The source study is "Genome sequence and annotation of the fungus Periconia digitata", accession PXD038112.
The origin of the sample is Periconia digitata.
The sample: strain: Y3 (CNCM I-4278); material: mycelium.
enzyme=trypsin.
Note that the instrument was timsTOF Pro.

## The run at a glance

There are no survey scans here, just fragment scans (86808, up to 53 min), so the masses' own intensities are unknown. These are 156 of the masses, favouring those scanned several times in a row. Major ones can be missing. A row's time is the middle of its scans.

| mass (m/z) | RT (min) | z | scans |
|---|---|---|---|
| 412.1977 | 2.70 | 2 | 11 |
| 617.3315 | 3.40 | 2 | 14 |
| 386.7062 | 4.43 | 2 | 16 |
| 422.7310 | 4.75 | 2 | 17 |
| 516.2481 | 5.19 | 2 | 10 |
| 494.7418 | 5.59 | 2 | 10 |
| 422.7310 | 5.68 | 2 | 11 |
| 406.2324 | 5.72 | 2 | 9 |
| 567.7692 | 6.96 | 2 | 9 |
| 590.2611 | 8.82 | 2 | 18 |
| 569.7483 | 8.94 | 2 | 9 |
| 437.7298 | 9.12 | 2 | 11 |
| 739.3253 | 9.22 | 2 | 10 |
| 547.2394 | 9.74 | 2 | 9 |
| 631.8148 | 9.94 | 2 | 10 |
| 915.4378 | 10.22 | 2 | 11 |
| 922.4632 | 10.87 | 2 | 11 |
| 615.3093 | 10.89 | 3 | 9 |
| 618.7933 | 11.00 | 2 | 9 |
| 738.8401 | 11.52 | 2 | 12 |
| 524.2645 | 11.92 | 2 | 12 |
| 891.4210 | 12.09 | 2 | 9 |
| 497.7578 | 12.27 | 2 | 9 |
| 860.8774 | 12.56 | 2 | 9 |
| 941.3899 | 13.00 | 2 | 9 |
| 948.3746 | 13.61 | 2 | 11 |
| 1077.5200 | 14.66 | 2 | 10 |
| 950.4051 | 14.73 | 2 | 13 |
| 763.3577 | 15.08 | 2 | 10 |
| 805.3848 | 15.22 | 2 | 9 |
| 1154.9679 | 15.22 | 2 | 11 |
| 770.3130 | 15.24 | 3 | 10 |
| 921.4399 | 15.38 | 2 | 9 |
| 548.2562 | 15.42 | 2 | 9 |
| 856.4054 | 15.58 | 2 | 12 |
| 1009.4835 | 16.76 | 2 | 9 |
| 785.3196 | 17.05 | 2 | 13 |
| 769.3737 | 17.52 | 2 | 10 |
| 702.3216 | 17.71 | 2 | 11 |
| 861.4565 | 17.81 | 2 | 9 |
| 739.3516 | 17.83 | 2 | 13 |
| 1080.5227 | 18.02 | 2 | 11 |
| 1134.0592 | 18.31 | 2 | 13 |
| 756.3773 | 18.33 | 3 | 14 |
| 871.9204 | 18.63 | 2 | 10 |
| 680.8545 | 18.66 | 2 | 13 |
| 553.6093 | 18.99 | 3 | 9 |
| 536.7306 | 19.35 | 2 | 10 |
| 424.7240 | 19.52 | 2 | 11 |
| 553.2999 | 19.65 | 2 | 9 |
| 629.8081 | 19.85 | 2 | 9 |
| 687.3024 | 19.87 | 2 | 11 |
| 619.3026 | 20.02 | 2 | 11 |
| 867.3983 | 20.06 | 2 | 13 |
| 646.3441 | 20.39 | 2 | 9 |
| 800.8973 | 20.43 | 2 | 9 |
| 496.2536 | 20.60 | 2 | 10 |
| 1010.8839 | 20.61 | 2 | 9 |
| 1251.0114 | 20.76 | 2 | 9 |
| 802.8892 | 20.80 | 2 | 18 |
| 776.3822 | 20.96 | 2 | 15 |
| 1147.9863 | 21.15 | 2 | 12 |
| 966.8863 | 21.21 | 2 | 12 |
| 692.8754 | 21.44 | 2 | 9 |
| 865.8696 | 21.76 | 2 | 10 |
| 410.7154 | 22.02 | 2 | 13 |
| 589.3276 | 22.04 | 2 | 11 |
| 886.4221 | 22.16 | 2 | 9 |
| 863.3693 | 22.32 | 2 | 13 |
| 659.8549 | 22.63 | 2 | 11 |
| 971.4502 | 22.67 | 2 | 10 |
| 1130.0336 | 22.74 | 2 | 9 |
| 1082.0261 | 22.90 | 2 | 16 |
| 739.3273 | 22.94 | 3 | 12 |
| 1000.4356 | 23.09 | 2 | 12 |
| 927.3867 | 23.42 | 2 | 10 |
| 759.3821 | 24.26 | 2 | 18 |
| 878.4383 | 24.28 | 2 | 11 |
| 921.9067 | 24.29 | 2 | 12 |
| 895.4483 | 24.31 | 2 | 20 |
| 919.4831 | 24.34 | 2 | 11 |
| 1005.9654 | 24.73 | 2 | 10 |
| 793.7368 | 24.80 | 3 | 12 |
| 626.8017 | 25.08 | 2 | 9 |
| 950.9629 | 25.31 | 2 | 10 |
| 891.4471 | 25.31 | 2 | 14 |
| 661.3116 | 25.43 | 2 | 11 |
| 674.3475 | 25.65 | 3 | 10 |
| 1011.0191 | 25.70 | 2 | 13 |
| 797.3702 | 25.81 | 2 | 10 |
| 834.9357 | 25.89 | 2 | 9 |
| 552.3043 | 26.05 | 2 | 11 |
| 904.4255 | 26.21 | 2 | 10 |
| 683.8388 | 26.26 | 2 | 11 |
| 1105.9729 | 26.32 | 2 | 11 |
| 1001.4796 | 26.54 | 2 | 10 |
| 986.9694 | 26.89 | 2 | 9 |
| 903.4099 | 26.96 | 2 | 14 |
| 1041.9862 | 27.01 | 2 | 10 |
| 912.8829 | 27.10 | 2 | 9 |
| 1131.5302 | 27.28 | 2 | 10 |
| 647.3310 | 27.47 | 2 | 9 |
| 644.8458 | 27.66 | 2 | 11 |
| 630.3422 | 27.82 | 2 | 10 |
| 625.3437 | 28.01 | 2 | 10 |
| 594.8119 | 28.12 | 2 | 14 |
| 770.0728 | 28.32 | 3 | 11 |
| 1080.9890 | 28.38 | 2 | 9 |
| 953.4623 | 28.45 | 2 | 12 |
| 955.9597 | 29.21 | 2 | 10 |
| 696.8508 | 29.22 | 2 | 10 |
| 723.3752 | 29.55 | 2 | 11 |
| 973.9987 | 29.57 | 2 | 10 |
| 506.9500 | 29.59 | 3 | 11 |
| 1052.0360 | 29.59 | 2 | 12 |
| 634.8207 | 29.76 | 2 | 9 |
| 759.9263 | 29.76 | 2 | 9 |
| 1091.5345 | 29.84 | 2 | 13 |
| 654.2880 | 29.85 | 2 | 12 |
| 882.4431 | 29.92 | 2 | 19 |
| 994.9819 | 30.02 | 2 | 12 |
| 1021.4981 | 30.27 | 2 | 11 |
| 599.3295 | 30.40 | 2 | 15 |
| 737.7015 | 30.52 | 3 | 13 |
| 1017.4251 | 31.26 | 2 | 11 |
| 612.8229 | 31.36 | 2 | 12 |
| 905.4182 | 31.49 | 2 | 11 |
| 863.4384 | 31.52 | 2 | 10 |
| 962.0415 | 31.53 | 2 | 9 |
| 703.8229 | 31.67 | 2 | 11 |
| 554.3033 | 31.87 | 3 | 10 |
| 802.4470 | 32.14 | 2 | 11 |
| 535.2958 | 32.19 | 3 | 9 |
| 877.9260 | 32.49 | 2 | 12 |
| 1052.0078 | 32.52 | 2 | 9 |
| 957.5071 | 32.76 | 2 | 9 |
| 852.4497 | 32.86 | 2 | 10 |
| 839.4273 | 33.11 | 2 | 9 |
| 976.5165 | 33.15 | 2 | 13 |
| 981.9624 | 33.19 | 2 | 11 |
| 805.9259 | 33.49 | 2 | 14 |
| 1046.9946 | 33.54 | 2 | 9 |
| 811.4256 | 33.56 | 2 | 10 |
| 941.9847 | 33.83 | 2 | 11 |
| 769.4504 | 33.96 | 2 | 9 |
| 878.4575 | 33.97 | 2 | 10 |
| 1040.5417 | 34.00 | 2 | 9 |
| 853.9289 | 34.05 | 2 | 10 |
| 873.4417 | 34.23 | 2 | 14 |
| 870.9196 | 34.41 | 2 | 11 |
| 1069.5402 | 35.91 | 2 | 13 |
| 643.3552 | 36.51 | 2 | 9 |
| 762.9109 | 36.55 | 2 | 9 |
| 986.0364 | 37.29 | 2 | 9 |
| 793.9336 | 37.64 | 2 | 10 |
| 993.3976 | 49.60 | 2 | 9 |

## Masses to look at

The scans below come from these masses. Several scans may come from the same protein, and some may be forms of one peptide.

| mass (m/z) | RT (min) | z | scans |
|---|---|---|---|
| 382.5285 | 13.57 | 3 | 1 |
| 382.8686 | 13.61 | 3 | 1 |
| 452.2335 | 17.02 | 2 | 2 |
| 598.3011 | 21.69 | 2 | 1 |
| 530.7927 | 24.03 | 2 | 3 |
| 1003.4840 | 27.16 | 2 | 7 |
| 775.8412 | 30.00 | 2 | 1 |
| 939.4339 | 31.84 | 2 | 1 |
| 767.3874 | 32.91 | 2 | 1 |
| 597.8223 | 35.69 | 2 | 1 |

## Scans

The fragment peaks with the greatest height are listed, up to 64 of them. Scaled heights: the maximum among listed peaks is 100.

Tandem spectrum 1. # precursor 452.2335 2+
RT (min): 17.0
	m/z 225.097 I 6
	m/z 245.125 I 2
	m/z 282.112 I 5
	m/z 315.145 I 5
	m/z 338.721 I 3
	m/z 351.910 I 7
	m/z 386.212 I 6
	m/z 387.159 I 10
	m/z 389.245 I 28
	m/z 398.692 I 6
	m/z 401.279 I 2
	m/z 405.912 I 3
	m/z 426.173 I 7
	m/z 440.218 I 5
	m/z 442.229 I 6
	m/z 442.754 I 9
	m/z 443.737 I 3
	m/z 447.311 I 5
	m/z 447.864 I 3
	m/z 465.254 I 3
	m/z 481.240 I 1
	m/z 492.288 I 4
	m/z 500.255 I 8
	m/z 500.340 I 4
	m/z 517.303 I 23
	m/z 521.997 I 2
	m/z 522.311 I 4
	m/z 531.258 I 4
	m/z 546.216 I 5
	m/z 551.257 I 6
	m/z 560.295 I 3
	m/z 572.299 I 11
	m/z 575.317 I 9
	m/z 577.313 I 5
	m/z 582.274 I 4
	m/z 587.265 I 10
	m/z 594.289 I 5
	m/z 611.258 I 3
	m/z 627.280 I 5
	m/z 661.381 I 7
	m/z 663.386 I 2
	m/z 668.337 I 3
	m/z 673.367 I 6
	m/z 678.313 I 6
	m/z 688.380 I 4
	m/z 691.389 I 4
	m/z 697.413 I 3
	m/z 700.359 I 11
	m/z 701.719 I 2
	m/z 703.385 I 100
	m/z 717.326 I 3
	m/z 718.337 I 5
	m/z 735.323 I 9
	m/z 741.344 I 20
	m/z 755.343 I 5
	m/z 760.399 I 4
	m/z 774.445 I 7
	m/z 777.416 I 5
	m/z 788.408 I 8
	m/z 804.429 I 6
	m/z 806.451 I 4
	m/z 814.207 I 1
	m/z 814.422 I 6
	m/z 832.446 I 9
Peptide matches:
#1 AEWQITR - very likely
Ions assigned: {"b3": 387.159, "y3": 389.245, "y4": 517.303, "y5": 703.385, "y6-H2O": 814.422, "y6": 832.446}

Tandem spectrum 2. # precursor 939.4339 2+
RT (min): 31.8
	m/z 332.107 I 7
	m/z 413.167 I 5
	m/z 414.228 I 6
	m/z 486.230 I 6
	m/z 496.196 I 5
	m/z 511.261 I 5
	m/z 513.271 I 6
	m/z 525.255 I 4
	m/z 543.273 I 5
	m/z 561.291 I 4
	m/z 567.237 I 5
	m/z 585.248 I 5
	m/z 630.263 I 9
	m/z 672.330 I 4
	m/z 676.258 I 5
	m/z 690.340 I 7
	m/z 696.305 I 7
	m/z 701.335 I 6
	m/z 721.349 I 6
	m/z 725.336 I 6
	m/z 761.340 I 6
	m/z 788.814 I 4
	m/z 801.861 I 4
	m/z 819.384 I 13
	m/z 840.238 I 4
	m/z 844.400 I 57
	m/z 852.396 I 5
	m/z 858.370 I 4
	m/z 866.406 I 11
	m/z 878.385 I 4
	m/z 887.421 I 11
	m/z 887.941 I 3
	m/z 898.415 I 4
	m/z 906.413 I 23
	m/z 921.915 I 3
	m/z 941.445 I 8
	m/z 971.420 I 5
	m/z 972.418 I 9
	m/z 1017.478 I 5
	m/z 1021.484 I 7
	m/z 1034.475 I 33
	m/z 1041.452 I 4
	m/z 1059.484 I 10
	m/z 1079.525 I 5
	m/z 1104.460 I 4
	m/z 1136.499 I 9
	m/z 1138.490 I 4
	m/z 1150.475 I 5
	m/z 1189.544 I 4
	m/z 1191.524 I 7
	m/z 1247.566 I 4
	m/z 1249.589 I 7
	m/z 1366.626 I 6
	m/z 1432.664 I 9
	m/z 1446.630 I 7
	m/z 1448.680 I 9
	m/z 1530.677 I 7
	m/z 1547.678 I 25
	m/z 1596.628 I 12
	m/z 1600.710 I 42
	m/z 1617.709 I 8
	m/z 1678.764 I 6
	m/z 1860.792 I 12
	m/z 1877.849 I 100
Peptide matches:
#1 GTGVVEFESQPDAETAIQ - near certain
Ions assigned: {"int. PDAE": 413.167, "b5": 414.228, "b6": 543.273, "y5": 561.291, "int. PDAETA": 585.248, "b7-H2O": 672.330, "b7": 690.340, "b8": 819.384, "y8": 844.400, "b9": 906.413, "b10": 1034.475, "y10": 1059.484, "b14": 1446.630, "b15": 1547.678, "b16-H2O": 1600.710}

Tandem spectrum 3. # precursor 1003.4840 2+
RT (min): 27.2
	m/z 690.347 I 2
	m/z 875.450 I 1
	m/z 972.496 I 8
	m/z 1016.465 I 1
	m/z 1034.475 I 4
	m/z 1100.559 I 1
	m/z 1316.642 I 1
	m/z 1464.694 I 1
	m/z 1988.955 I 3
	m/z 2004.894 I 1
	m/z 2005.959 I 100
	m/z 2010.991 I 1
Relative to scan 2, the neutral mass is about 128.10 Da heavier. Recurring here: that scan's b7 and b10. Shifted by that mass: scan 2's y8 to 972.496 (y9 here).
Peptide matches:
#1 GTGVVEFESQPDAETAIQK - toss-up
Ions assigned: {"b7": 690.347, "y8": 875.450, "y9": 972.496, "b10-H2O": 1016.465, "b10": 1034.475, "y10": 1100.559, "y12": 1316.642}

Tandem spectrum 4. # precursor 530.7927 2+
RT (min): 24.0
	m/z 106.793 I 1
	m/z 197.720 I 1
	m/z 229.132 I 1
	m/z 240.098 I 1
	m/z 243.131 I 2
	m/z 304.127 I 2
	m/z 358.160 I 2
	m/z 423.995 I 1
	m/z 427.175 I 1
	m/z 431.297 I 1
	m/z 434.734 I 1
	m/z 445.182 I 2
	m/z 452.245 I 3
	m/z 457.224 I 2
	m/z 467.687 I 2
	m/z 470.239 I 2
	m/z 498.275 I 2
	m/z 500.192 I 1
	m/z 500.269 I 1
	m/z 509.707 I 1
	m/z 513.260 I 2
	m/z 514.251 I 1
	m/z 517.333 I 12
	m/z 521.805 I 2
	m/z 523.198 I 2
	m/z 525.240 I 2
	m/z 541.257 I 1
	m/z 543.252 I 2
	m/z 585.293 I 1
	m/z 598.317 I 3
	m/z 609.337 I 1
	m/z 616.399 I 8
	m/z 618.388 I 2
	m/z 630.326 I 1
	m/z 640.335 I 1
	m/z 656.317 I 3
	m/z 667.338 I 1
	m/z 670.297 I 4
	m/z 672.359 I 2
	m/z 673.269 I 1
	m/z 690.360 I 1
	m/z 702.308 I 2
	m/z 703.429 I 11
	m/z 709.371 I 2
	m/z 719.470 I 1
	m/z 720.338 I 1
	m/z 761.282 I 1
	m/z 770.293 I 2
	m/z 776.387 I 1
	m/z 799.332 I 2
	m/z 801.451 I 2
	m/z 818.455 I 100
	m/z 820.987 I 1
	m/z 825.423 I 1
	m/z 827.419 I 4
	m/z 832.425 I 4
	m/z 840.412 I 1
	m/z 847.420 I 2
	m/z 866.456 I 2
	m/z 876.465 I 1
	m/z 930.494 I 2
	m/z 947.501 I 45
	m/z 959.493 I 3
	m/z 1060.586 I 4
Peptide matches:
#1 LEDSVSGIIK - near certain
Ions assigned: {"b2": 243.131, "b3": 358.160, "b4-H2O": 427.175, "b4": 445.182, "y5": 517.333, "y6": 616.399, "b7-H2O": 670.297, "y7": 703.429, "y8": 818.455, "y9": 947.501, "prec": 1060.586}

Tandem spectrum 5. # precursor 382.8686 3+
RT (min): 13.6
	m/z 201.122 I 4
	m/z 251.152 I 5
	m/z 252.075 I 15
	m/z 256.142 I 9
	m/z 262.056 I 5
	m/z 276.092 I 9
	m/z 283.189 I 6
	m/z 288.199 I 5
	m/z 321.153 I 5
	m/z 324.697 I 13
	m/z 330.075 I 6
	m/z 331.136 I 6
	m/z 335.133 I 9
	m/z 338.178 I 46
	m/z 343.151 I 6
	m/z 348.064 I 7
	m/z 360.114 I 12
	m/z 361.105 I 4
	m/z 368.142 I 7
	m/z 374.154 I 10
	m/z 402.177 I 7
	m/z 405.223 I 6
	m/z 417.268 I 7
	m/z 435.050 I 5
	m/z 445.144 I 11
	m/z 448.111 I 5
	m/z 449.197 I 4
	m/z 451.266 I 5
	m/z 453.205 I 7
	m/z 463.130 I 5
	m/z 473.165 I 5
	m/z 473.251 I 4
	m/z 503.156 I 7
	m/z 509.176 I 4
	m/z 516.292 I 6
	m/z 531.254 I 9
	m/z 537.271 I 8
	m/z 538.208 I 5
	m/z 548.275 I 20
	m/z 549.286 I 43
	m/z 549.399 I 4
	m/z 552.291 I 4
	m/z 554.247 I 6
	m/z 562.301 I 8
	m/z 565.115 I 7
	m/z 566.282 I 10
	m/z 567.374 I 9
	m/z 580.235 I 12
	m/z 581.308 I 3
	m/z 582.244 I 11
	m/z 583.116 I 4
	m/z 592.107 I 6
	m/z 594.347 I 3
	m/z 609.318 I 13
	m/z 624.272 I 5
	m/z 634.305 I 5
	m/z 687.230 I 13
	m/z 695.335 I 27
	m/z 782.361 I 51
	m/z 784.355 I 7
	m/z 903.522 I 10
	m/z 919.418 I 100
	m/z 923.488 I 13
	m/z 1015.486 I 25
Peptide matches: not identified

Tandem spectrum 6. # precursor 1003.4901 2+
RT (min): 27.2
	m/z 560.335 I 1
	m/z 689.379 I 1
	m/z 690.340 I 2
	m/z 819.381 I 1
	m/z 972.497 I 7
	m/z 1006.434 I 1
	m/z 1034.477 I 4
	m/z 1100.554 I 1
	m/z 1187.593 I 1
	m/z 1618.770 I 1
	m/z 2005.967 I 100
Compared with scan 2, the neutral mass is about 128.11 Da heavier. Shared peaks include scan 2's b7, b8 and b10. Shifted by that mass: that scan's y8 to 972.497 (y9 here), y10 to 1187.593 (y11 here).
Peptide matches:
#1 GTGVVEFESQPDAETAIQK - very likely
Ions assigned: {"y5": 560.335, "y6": 689.379, "b7": 690.340, "b8": 819.381, "y9": 972.497, "b10": 1034.477, "y10": 1100.554, "y11": 1187.593, "prec": 2005.967}

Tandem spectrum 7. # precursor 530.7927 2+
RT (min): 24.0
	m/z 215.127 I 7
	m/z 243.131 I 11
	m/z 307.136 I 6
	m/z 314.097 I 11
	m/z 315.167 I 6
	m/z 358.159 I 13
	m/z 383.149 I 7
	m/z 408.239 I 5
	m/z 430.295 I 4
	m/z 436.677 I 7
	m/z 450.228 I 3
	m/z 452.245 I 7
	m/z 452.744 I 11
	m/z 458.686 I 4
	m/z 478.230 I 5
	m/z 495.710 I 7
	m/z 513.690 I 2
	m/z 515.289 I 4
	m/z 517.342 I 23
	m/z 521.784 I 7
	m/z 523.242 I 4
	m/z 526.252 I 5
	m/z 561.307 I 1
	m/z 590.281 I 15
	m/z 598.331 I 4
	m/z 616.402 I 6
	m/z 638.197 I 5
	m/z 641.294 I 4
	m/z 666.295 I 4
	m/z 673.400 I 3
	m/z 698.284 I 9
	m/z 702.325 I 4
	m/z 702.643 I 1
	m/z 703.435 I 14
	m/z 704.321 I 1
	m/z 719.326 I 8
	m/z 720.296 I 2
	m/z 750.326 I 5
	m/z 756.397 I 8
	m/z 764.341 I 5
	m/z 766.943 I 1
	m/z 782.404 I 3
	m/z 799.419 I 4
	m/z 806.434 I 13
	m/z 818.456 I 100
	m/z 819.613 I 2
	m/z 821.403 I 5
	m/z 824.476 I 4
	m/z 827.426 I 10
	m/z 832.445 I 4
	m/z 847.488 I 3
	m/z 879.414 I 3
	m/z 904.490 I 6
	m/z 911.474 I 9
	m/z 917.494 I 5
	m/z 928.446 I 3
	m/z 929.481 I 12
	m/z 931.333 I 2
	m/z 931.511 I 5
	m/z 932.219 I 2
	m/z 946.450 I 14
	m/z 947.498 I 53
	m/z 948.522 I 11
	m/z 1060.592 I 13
The same precursor as scan 4 and at about the same time. Recurring here: that scan's b2, b3, y5, y6, y7, y8 and y9.
Peptide matches:
#1 LEDSVSGIIK - near certain
Ions assigned: {"b2": 243.131, "b3": 358.159, "y4": 430.295, "y5": 517.342, "prec-H2O 2+": 521.784, "b5-H2O": 526.252, "y6": 616.402, "y7": 703.435, "y8": 818.456, "y9-H2O": 929.481, "y9": 947.498}

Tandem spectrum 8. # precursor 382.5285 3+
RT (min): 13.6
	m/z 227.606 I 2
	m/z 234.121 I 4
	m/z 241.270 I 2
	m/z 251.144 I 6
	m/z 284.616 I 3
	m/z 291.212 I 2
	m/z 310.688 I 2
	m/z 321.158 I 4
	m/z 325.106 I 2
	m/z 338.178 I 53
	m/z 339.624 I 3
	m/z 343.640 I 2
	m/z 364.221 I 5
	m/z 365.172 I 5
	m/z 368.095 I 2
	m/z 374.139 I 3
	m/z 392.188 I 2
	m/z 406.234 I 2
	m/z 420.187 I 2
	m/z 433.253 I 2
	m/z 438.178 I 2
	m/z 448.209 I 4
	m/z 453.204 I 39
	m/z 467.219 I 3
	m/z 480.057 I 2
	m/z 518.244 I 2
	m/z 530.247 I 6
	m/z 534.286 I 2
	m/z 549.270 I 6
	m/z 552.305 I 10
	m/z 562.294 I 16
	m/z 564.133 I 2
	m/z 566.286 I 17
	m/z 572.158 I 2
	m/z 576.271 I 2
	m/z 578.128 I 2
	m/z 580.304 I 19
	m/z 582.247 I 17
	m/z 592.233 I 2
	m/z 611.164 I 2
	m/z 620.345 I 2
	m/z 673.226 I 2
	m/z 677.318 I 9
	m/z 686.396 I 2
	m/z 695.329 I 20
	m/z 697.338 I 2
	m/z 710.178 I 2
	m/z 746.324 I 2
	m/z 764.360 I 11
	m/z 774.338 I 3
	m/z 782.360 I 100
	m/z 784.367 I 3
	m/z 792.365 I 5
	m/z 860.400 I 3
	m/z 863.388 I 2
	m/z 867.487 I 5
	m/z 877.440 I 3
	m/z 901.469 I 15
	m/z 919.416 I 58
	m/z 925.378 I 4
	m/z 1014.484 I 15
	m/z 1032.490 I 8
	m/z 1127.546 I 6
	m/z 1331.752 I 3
Peptide matches: unidentified

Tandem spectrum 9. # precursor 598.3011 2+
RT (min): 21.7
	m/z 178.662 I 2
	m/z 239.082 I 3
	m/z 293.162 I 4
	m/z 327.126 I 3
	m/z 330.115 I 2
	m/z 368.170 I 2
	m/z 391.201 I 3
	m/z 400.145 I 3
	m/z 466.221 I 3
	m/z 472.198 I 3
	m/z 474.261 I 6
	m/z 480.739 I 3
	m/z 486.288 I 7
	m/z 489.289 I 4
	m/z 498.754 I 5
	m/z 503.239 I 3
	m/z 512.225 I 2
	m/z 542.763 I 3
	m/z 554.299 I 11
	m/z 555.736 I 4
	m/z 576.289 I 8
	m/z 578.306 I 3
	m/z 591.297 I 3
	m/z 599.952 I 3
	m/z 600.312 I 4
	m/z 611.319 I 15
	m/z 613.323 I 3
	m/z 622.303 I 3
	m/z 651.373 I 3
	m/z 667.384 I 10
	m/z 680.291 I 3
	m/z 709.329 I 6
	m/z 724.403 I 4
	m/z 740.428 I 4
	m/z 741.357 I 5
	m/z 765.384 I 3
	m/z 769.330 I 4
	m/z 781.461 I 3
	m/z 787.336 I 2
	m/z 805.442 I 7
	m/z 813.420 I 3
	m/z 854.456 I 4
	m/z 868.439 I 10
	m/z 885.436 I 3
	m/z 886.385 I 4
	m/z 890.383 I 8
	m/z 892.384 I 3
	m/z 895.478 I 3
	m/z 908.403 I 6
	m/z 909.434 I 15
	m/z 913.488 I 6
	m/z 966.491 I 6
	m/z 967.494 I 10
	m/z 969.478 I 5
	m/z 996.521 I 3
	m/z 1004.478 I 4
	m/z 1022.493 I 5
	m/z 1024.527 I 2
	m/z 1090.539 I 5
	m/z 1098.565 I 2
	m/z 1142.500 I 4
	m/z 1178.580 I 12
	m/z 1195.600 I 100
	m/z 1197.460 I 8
Peptide matches:
#1 DLDQIHADLR - very likely
Ions assigned: {"b4": 472.198, "y4": 474.261, "y5": 611.319, "y6": 724.403, "b8-H2O": 890.383, "b8": 908.403, "y8": 967.494, "prec": 1195.600}

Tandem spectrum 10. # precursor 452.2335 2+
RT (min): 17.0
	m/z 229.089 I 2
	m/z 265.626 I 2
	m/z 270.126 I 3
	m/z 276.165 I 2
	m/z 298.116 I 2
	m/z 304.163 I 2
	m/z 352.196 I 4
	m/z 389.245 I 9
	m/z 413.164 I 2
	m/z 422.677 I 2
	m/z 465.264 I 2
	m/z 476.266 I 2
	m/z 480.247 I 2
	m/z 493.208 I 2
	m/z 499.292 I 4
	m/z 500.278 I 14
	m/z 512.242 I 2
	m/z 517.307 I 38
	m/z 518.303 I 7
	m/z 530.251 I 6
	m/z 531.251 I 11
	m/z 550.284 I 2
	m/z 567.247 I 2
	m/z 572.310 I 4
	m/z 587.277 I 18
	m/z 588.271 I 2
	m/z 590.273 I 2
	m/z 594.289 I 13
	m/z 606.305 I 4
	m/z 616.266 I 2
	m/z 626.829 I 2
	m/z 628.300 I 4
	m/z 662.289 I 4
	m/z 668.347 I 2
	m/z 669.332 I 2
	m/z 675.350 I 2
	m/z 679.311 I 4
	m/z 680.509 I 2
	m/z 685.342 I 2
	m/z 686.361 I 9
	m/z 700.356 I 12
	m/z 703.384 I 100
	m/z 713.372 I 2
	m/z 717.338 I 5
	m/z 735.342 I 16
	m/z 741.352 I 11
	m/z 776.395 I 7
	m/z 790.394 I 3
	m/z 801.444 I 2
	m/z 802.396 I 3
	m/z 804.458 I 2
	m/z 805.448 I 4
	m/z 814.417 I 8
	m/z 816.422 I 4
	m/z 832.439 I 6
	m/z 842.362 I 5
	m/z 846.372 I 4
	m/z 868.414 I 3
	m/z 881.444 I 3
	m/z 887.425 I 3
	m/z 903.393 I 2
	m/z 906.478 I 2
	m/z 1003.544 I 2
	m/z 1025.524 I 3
The same precursor as scan 1 and at about the same time. Recurring here: scan 1's y3, y4 and y5.
Peptide matches:
#1 AEWQITR - near certain
Ions assigned: {"y2": 276.165, "y5 2+": 352.196, "y3": 389.245, "y4-H2O": 499.292, "y4-NH3": 500.278, "y4": 517.307, "b5": 628.300, "y5-NH3": 686.361, "y5": 703.384, "y6-H2O": 814.417}

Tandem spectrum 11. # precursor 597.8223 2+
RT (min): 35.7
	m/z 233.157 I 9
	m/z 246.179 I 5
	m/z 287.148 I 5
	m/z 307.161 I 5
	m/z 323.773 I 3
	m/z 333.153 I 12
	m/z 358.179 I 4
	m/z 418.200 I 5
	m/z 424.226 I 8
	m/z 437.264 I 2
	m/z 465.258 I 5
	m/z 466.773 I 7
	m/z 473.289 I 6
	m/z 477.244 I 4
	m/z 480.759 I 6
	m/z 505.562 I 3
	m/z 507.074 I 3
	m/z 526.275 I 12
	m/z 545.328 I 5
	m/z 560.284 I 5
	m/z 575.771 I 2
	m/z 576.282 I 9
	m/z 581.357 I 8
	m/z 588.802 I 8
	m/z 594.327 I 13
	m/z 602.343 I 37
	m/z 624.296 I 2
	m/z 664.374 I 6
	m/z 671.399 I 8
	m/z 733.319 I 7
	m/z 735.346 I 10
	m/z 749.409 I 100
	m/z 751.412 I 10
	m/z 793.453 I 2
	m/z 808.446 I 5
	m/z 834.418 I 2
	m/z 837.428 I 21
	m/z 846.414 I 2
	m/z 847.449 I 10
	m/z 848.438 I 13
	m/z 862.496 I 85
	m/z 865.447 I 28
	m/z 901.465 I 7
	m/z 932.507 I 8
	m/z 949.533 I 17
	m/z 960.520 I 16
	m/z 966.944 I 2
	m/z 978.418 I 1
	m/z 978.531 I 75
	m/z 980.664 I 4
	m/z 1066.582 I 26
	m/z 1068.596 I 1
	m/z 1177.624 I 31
Peptide matches:
#1 GAGFLFGADIVK - near certain
Ions assigned: {"y2": 246.179, "b4": 333.153, "y5": 545.328, "y6": 602.343, "y7": 749.409, "y8": 862.496, "y10": 1066.582}

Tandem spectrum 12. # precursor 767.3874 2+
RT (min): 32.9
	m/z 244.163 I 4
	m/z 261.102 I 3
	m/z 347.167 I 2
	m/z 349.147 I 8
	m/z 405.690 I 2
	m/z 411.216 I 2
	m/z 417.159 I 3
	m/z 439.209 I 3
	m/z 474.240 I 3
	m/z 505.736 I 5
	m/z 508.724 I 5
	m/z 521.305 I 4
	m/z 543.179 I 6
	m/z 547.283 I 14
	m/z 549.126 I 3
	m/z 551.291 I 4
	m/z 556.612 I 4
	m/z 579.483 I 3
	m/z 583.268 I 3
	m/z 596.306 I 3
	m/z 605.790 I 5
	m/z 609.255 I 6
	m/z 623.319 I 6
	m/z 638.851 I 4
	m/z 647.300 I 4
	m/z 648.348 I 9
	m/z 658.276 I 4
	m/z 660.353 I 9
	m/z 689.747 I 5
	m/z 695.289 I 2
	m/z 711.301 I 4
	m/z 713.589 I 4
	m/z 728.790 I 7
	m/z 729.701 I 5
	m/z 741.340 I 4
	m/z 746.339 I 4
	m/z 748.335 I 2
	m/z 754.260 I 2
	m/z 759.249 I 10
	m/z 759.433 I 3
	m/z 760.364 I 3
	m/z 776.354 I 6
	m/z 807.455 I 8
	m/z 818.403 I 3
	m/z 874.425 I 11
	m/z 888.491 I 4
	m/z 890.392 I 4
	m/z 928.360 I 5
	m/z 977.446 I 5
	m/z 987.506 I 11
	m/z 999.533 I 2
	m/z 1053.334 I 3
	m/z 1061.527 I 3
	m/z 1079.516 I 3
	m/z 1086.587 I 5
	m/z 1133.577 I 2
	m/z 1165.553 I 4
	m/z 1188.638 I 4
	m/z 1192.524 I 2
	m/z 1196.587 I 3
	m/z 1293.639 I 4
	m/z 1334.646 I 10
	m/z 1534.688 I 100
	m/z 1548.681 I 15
Peptide matches:
#1 GYQVVLVEDAIGDR - near certain
Ions assigned: {"y3": 347.167, "b3": 349.147, "b5": 547.283, "y12-H2O 2+": 648.348, "b7": 759.433, "y8": 874.425, "b8": 888.491, "y9": 987.506, "y10": 1086.587}

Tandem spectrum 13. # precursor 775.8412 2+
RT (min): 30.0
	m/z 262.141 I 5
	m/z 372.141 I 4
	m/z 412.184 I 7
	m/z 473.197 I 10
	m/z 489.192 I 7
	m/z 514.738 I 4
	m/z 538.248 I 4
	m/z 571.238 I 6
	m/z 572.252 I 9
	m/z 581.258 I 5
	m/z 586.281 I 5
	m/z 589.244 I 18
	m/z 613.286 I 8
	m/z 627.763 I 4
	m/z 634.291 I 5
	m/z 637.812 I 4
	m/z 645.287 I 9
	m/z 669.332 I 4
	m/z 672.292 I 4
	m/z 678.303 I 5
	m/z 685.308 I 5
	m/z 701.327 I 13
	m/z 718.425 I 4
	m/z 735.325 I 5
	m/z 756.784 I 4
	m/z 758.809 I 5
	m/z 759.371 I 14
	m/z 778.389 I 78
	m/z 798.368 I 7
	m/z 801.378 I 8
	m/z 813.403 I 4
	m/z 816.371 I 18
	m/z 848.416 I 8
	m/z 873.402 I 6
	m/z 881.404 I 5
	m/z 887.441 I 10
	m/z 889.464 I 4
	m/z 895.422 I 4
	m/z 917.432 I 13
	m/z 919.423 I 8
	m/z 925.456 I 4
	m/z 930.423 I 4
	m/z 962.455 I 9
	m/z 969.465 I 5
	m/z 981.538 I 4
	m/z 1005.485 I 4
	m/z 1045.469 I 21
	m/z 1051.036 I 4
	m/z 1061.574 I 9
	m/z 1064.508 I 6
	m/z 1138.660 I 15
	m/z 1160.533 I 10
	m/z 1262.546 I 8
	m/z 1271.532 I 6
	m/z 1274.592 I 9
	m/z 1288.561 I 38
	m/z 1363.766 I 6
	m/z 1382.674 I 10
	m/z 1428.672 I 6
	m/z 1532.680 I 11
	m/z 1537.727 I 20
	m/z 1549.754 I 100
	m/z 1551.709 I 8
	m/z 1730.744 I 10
Peptide matches:
#1 EGTEATGGLTQDQIM - very likely
Ions assigned: {"int. TQDQ": 473.197, "y4-NH3": 489.192, "b6-H2O": 571.238, "b6": 589.244, "y5": 634.291, "y6": 735.325, "b9-H2O": 798.368, "b9": 816.371, "y7": 848.416, "y8-H2O": 887.441, "b10": 917.432, "y9": 962.455, "b11": 1045.469, "b13-NH3": 1271.532, "b13": 1288.561}

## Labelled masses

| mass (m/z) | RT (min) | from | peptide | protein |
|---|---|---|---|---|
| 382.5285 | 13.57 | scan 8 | no label | - |
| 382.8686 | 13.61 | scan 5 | no label | - |
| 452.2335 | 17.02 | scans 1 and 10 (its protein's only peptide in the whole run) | AEWQITR | Letm1 RBD domain-containing protein (A0A9W4UQ59) (rests on one peptide) |
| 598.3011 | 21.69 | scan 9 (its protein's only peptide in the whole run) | DLDQIHADLR | C2H2-type domain-containing protein (A0A9W4XXU6) (rests on one peptide) |
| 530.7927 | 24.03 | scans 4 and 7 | LEDSVSGIIK | Uncharacterized protein (A0A9W4U9N7) |
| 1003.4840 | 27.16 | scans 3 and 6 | GTGVVEFESQPDAETAIQK | RRM domain-containing protein (A0A9W4UFY6) |
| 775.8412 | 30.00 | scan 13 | EGTEATGGLTQDQIM | RRM domain-containing protein (A0A9W4UFY6) |
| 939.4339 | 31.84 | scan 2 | GTGVVEFESQPDAETAIQ | RRM domain-containing protein (A0A9W4UFY6) |
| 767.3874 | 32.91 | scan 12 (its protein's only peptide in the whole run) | GYQVVLVEDAIGDR | Isochorismatase-like domain-containing protein (A0A9W4UIK6) (rests on one peptide) |
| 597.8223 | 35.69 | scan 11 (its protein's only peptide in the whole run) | GAGFLFGADIVK | Serine/threonine-protein phosphatase (A0A9W4UUK6) (rests on one peptide) |

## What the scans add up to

- Scans 2, 6 and 13: 3 peptides of RRM domain-containing protein (PDIGIT_LOCUS8314, A0A9W4UFY6). These scans cover residues 424-442 and 470-484 of its 484 residues. Scan 3 may belong here too.